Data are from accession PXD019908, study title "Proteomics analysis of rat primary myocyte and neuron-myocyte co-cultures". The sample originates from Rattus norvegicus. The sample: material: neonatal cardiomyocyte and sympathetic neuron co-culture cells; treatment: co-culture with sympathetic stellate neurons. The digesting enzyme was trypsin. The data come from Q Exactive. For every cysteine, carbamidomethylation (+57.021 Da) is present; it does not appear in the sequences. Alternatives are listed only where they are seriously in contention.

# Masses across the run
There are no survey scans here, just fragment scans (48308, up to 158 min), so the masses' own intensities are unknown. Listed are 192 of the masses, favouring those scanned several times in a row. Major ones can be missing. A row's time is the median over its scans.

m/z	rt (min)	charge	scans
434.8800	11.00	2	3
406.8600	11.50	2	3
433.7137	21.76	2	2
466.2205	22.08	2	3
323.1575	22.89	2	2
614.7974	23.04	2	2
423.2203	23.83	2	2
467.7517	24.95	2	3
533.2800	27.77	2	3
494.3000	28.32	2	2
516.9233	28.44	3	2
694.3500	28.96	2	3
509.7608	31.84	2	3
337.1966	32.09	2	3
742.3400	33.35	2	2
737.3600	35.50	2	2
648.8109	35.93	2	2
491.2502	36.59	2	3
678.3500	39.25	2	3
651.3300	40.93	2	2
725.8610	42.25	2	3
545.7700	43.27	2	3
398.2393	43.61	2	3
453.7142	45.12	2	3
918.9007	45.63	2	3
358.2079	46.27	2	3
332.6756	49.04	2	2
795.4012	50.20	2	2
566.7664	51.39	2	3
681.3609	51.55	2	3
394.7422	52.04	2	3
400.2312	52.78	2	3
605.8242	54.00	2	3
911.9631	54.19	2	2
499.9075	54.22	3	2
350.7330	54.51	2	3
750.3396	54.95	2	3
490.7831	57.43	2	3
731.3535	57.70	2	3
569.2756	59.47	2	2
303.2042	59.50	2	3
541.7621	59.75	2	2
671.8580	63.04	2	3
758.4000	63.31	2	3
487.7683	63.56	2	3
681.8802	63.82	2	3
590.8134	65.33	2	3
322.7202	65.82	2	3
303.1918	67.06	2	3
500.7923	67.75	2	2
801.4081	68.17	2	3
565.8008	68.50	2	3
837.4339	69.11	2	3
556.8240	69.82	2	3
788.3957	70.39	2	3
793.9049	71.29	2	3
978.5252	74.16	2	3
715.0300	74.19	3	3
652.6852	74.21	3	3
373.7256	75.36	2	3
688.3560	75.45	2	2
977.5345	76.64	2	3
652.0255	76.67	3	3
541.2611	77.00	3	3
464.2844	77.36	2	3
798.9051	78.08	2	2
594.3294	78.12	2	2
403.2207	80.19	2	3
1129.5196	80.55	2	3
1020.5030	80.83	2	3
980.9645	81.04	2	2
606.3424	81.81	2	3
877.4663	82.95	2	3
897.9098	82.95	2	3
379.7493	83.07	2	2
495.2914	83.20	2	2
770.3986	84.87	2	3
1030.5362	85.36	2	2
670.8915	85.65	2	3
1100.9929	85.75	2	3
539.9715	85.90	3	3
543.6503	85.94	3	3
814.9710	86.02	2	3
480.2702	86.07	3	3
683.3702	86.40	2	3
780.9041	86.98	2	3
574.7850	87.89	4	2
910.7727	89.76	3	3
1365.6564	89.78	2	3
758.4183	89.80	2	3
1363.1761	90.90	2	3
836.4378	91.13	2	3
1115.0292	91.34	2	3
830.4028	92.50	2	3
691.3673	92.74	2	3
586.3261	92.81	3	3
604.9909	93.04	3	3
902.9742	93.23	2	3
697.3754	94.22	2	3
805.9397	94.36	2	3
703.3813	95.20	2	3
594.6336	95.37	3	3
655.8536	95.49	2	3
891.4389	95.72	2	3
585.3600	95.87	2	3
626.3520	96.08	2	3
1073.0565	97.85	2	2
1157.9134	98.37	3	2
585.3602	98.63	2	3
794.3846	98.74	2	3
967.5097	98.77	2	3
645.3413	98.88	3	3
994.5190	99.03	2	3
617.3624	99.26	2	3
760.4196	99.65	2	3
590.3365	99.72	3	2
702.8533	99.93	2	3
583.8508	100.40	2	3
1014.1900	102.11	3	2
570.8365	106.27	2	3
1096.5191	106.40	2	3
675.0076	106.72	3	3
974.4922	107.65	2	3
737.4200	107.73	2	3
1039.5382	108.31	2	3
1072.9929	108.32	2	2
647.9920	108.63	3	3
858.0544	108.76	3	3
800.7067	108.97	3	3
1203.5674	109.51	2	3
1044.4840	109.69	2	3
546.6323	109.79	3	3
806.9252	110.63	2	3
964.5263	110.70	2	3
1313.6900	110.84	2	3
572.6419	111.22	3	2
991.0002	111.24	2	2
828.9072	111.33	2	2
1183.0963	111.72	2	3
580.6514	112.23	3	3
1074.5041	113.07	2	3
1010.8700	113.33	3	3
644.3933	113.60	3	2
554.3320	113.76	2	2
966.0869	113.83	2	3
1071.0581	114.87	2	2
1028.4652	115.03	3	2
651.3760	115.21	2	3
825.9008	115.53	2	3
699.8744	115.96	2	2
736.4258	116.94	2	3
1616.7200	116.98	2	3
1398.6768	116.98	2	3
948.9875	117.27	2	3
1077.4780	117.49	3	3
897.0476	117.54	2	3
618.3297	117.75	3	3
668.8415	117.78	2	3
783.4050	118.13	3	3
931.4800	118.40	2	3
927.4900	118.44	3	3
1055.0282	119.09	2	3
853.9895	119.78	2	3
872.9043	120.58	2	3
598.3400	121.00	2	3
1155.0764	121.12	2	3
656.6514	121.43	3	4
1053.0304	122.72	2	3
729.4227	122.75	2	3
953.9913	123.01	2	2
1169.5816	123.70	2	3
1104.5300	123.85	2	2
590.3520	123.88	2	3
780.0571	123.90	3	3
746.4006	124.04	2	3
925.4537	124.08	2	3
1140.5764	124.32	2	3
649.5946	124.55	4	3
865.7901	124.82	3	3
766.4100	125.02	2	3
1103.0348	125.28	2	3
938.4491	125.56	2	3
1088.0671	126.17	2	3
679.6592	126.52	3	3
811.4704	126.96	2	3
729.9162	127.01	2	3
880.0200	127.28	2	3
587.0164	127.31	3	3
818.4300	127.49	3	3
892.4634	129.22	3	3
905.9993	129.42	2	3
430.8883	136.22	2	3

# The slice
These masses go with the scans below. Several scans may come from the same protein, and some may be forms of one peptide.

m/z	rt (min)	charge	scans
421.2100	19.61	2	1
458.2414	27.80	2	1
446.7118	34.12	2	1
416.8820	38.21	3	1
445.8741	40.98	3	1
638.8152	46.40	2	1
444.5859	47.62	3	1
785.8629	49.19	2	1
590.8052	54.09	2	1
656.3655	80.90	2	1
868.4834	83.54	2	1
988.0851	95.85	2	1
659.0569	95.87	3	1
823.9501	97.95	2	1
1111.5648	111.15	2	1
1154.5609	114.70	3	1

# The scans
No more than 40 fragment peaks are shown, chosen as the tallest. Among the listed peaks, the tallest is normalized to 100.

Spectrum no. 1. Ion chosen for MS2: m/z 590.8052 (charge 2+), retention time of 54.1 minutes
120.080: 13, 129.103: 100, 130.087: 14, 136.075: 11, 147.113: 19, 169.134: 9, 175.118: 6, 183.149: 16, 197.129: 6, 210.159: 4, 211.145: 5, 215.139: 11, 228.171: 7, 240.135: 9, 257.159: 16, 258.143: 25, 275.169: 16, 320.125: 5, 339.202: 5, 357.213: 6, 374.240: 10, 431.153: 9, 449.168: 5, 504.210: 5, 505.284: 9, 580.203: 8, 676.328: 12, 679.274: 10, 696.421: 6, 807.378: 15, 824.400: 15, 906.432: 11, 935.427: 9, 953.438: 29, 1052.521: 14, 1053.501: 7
Proposed sequence: KVEGFDMVQK
Match confidence: 0.99
Peaks accounted for:
129.103  y1-18
953.438  y8
258.143  y2-17
147.113  y1
257.159  y2-18
275.169  y2
807.378  b7
824.400  y7
1052.521  y9
130.087  y1-17
120.080  imm(F)
676.328  b6
906.432  b8
374.240  y3
505.284  y4
935.427  y8-18
228.171  b2
357.213  b3
449.168  int(EGFD)
339.202  b3-18
320.125  int(GFD)
211.145  b2-17
210.159  b2-18

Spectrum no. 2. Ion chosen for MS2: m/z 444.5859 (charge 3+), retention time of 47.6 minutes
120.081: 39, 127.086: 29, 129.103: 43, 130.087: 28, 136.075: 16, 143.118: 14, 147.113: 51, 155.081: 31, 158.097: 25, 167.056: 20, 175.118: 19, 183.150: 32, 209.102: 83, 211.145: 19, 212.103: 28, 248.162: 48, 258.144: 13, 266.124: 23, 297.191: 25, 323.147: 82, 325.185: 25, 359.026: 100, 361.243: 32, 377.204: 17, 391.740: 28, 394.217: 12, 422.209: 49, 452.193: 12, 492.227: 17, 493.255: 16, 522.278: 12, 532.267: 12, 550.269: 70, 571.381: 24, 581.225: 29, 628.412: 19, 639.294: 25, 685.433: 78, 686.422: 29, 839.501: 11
Proposed sequence: AHNVAGPGGPIITK
Match confidence: 0.99
Peaks accounted for:
209.102  b2
323.147  b3
685.433  y7
550.269  b6
147.113  y1
422.209  b4
248.162  y2
129.103  y1-18
361.243  y3
183.150  int(PI-28)
155.081  int(GP)
127.086  int(GP-28)
212.103  int(GPG)
130.087  y1-17
391.740  y8(2+)
571.381  y5
211.145  int(PI)
628.412  y6
493.255  b5
522.278  a6
532.267  b6-18
839.501  y9

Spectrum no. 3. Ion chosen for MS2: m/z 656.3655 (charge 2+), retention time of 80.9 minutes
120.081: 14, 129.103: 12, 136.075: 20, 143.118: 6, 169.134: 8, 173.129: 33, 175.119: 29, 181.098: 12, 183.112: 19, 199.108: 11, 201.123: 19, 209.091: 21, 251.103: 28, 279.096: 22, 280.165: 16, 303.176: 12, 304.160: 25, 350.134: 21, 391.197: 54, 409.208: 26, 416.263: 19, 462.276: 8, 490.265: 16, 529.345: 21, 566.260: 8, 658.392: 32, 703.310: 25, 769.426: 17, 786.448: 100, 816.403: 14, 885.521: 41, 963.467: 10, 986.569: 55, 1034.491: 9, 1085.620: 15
Proposed sequence: EPVTVQEILQR
Match confidence: 0.99
Peaks accounted for:
786.448  y6
986.569  y8
885.521  y7
173.129  int(VT-28)
658.392  y5
175.119  y1
409.208  b4-18
209.091  b2-18
529.345  y4
201.123  int(VT)
183.112  int(VT-18)
416.263  y3
769.426  y6-17
1085.620  y9
303.176  y2
199.108  a2

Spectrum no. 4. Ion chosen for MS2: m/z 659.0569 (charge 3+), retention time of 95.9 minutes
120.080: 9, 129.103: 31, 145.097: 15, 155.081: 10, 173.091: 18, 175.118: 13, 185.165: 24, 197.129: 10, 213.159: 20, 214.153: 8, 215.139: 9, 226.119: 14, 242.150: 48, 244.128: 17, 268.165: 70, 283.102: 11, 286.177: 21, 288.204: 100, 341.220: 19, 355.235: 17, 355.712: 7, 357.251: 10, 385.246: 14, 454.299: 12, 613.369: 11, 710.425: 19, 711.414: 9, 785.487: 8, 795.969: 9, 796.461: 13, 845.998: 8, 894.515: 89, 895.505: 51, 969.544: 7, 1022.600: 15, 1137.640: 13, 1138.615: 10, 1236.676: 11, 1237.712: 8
Proposed sequence: ATLVLQIVDKPSPPLDIR
Match confidence: 0.99
Peaks accounted for:
288.204  y2
894.515  y8
268.165  b3-18
242.150  int(LQ)
185.165  int(LV-28)
286.177  b3
213.159  int(LV)
341.220  int(VLQ)
710.425  y6
173.091  b2
244.128  int(DK)
355.235  int(LQI)
1022.600  y9
145.097  a2
385.246  b4
175.118  y1
1137.640  y10
613.369  y5
1236.676  y11
197.129  int(TL-18)
155.081  b2-18
357.251  a4
215.139  int(TL)
795.969  y14(2+)
355.712  y6(2+)

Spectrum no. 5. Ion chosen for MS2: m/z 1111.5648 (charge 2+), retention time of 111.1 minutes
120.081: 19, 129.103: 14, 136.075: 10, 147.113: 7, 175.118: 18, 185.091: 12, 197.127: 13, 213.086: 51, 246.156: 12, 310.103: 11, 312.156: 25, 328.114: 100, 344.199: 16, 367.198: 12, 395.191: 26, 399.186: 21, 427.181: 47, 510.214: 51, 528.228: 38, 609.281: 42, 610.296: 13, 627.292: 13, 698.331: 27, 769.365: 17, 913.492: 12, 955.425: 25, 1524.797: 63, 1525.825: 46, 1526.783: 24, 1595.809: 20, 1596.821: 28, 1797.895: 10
Proposed sequence: DPDVTVAPVFLLGESSVEYGK
Match confidence: 0.99
Peaks accounted for:
328.114  b3
1524.797  y14
213.086  b2
510.214  b5-18
427.181  b4
609.281  b6-18
528.228  b5
1596.821  y15 iso1
698.331  b7
312.156  int(PDV)
955.425  y9
399.186  a4
1595.809  y15
120.081  imm(F)
769.365  y7
129.103  y1-18
627.292  b6
197.127  int(PV)
185.091  a2
367.198  y3
310.103  b3-18
136.075  imm(Y)
147.113  y1

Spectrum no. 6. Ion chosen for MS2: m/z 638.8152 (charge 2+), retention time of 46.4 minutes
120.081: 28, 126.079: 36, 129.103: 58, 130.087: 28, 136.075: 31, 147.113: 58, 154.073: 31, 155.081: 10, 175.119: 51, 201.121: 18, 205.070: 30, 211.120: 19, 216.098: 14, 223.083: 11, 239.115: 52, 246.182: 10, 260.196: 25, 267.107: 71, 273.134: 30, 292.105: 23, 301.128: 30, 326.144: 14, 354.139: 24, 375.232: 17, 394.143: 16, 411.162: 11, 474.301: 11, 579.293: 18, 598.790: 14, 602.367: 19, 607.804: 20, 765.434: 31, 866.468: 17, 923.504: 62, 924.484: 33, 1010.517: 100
Proposed sequence: (+27.99)-THSGTYQVTVR
Match confidence: 0.90
Peaks accounted for:
1010.517  y9
267.107  b2
923.504  y8
239.115  a2
175.119  y1
136.075  imm(Y)
765.434  y6
354.139  b3
602.367  y5
201.121  int(VT)
866.468  y7
375.232  y3
326.144  a3
474.301  y4
411.162  b4

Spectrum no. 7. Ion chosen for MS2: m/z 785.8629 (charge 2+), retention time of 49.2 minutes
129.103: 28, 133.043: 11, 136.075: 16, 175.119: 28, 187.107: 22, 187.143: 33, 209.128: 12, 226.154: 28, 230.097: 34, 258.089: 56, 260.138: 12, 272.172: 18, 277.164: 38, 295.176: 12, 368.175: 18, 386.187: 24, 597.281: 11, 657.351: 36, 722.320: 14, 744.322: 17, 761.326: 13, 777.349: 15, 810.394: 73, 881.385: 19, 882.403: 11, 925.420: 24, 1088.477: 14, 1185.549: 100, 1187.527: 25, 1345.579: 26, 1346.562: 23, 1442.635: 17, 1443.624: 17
Proposed sequence: KPCPYDGGVYVCR
Match confidence: 0.99
Peaks accounted for:
1185.549  y10
810.394  y7
258.089  int(PC)
230.097  int(PC-28)
226.154  b2
175.119  y1
1345.579  y11
386.187  b3
925.420  y8
368.175  b3-18
1442.635  y12
136.075  imm(Y)
777.349  prec-17(2+)
1088.477  y9
761.326  b6
209.128  b2-17
133.043  imm(C(cam))
597.281  y4

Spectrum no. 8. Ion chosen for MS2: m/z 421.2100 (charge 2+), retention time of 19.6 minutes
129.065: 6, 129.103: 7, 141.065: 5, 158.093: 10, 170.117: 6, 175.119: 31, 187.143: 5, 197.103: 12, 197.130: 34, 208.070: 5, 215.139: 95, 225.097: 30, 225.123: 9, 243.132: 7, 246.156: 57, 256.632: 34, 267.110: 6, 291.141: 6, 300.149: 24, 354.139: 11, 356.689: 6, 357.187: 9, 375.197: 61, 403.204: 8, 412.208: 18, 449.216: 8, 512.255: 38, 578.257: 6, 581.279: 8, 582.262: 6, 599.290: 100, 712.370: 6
Proposed sequence: ELSHEAR
Match confidence: 0.99
Peaks accounted for:
599.290  y5
215.139  a2
375.197  y3
246.156  y2
512.255  y4
256.632  y4(2+)
175.119  y1
225.097  int(SH)
300.149  y5(2+)
412.208  prec-18(2+)
197.103  int(SH-28)
354.139  int(SHE)
158.093  y1-17
357.187  y3-18
225.123  b2-18
449.216  b4-18
581.279  y5-18
243.132  b2
582.262  y5-17
267.110  int(HE)
356.689  y6(2+)
578.257  b5-18
291.141  y5-18(2+)
712.370  y6

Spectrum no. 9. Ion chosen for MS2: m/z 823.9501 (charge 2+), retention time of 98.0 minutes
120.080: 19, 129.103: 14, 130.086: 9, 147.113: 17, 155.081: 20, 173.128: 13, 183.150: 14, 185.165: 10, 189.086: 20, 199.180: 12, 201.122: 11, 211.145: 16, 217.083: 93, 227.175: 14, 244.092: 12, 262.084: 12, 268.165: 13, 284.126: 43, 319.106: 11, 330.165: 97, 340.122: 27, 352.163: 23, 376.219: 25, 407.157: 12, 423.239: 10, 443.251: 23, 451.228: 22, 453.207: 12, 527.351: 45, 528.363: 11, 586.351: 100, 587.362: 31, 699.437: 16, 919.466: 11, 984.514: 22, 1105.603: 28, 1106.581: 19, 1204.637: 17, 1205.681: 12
Proposed sequence: SELLVDQYLPLTQK
Match confidence: 0.99
Peaks accounted for:
586.351  y5
330.165  b3
217.083  b2
1105.603  y9
376.219  y3
443.251  b4
189.086  a2
147.113  y1
1204.637  y10
699.437  y6
211.145  int(LP)
129.103  y1-18
227.175  int(LL)
183.150  int(LP-28)
407.157  int(DQY)
244.092  int(DQ)
199.180  int(LL-28)
423.239  y7-17(2+)
130.086  y1-17

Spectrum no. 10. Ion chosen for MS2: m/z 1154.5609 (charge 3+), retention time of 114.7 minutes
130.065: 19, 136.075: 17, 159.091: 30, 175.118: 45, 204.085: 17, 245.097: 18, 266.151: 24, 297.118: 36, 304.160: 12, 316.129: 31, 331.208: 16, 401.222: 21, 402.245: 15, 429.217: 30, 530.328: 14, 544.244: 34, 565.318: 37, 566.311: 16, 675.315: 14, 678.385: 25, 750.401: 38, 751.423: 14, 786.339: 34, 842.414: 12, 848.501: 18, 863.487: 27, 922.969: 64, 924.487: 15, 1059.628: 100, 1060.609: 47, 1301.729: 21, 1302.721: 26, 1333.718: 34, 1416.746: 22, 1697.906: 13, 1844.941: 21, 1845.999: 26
Proposed sequence: ISNVGEDSCIVQWEPPAYDGGQPVLGYILER
Match confidence: 0.90
Peaks accounted for:
1059.628  y9
922.969  y17(2+)
175.118  y1
750.401  y6
316.129  int(WE)
159.091  imm(W)
863.487  y7
1302.721  y12 iso1
266.151  int(PPA)
1416.746  y13
1301.729  y12
1844.941  y17
136.075  imm(Y)
530.328  y4
304.160  y2

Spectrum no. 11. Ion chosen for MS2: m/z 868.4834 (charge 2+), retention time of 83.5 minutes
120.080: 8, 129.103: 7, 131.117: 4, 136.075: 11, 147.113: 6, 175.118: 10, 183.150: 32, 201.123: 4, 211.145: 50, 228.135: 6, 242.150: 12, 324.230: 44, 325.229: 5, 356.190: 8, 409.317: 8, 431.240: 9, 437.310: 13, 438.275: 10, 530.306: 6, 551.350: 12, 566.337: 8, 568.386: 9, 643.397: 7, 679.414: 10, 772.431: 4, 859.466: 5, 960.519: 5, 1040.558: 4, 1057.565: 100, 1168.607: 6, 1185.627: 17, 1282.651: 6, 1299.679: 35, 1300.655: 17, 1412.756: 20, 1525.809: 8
Proposed sequence: LPILNQPTSEIVANAR
Match confidence: 0.99
Peaks accounted for:
1057.565  y10
211.145  b2
324.230  b3
1299.679  y12
183.150  a2
1412.756  y13
1185.627  y11
437.310  b4
551.350  b5
175.118  y1
679.414  b6
438.275  int(PILN)
431.240  y4
409.317  a4
1525.809  y14
643.397  y6
1168.607  y11-17
530.306  y5
1282.651  y12-17
228.135  int(LN)
960.519  y9
859.466  y8
772.431  y7

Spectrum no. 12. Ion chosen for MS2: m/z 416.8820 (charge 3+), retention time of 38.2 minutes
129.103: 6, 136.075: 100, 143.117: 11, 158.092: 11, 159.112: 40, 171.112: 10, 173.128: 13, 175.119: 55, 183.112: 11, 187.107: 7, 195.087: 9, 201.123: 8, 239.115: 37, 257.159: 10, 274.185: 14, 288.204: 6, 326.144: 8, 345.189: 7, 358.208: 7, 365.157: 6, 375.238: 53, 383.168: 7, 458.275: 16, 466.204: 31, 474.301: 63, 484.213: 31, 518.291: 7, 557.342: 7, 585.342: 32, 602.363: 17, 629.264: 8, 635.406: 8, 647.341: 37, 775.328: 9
Against scan 6, the neutral mass is about 27.99 Da lighter. The peaks in common include scan 6's y1, y3, y4 and y5. Moved by the same mass: scan 6's b2 to 239.115, b3 to 326.144, b4 to 383.168.
Proposed sequence: THSGTYQVTVR
Match confidence: 0.99
Peaks accounted for:
136.075  imm(Y)
474.301  y4
175.119  y1
375.238  y3
239.115  b2
585.342  y5-17
466.204  b5-18
484.213  b5
602.363  y5
274.185  y2
173.128  int(VT-28)
158.092  y1-17
183.112  int(VT-18)
257.159  y2-17
775.328  b7
201.123  int(VT)
326.144  b3
629.264  b6-18
383.168  b4
358.208  y3-17
365.157  b4-18

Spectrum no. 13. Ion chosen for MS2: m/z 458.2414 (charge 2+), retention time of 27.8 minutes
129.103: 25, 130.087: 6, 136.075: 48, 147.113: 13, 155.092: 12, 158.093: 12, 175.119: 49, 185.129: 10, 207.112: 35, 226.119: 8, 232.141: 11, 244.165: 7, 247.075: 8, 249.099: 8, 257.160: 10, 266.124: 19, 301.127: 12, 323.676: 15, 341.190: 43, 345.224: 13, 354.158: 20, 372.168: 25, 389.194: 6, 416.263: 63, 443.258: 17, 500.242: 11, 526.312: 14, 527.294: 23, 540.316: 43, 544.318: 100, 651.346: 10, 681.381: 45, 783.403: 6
Proposed sequence: AYHQALGR
Match confidence: 0.99
Peaks accounted for:
544.318  y5
416.263  y4
175.119  y1
136.075  imm(Y)
681.381  y6
341.190  y6(2+)
207.112  a2
372.168  b3
527.294  y5-17
354.158  b3-18
266.124  int(HQ)
345.224  y3
158.093  y1-17
232.141  y2
185.129  int(AL)

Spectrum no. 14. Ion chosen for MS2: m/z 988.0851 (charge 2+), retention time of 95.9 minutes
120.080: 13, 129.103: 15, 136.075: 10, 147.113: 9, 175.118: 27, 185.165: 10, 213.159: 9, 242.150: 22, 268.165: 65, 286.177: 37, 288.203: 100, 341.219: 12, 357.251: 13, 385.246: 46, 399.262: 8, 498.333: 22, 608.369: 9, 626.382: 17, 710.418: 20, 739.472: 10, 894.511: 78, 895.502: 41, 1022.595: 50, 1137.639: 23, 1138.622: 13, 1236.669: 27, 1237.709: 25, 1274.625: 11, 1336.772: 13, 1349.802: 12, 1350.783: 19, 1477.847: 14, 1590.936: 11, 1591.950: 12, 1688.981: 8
Same neutral mass as scan 4, in a different charge state and at about the same time. The peaks in common include that scan's b3, b4, y1, y2, y6, y8, y9 and y10.
Proposed sequence: ATLVLQIVDKPSPPLDIR
Match confidence: 0.99
Peaks accounted for:
288.203  y2
894.511  y8
268.165  b3-18
1022.595  y9
385.246  b4
286.177  b3
175.118  y1
1137.639  y10
498.333  b5
242.150  int(LQ)
710.418  y6
626.382  b6
1477.847  y13
357.251  a4
1349.802  y12
341.219  int(VLQ)
1591.950  y14 iso1
1590.936  y14
739.472  b7
185.165  int(LV-28)
213.159  int(LV)
608.369  b6-18

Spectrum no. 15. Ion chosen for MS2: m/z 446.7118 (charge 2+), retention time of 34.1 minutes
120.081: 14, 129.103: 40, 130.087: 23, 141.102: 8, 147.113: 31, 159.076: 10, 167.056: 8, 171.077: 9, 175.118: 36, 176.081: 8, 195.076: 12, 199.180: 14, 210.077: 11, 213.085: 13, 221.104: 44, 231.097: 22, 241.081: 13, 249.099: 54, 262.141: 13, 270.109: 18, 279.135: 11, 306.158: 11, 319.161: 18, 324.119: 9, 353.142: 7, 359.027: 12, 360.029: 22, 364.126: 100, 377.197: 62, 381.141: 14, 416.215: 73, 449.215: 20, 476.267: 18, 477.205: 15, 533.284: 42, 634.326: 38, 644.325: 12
Proposed sequence: (-17.03)-QHDLPGDK
Match confidence: 0.99
Peaks accounted for:
364.126  b3
416.215  y4
249.099  b2
221.104  a2
129.103  y1-18
147.113  y1
130.087  y1-17
270.109  int(PGD)
319.161  y3
262.141  y2
644.325  y6

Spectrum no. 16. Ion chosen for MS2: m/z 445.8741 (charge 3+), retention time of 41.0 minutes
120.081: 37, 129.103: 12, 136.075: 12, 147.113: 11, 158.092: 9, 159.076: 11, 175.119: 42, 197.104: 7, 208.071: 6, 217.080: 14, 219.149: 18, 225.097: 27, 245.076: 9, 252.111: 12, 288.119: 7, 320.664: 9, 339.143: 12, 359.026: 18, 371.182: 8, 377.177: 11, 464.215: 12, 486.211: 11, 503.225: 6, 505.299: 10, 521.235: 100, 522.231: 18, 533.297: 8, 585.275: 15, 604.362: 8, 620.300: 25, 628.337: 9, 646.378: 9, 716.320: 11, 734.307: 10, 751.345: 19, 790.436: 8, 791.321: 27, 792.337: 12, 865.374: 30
Proposed sequence: VFSHNMVGSSDR
Match confidence: 0.99
Peaks accounted for:
521.235  y5
175.119  y1
120.081  imm(F)
865.374  y8
225.097  int(SH)
620.300  y6
751.345  y7
219.149  a2
585.275  b5
252.111  y5-18(2+)
464.215  y4
339.143  int(SHN)
377.177  y3
716.320  b6
486.211  int(FSHN)
734.307  y7-17
158.092  y1-17
197.104  int(SH-28)
503.225  y5-18

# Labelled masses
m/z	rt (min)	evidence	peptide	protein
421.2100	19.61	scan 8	ELSHEAR	Mybpc3
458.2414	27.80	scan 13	AYHQALGR	Plin2
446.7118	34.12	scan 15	(-17.03)-QHDLPGDK	Fads3
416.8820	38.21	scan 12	THSGTYQVTVR	Mybpc3
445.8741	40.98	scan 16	VFSHNMVGSSDR	Mybpc3
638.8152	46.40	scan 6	(+27.99)-THSGTYQVTVR	Mybpc3
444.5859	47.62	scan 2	AHNVAGPGGPIITK	Mybpc3
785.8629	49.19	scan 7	KPCPYDGGVYVCR	Mybpc3
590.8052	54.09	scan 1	KVEGFDMVQK	Plin2
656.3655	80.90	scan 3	EPVTVQEILQR	Mybpc3
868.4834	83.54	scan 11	LPILNQPTSEIVANAR	Plin2
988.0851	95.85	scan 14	ATLVLQIVDKPSPPLDIR	Mybpc3
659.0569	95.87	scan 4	ATLVLQIVDKPSPPLDIR	Mybpc3
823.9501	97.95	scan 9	SELLVDQYLPLTQK	Plin2
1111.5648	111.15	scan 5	DPDVTVAPVFLLGESSVEYGK	Fads3
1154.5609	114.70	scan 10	ISNVGEDSCIVQWEPPAYDGGQPVLGYILER	Mybpc3

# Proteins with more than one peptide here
- Scans 1, 9, 11 and 13: 4 peptides of Perilipin (Plin2, A0A8I6AJ35). These scans cover residues 127-142, 214-227, 235-244 and 262-269 of its 454 residues.
- Scans 2, 3, 4, 6, 7, 8, 10, 12, 14 and 16: 8 peptides of Myosin-binding protein C, cardiac-type (Mybpc3, P56741). These scans cover residues 780-810, 828-834, 946-970, 1038-1048, 1056-1073, 1139-1150 and 1242-1254 of its 1274 residues.
- Scans 5 and 15: 2 peptides of Fatty acid desaturase 3 (Fads3, Q8K1P9). These scans cover residues 34-41 and 236-256 of its 449 residues.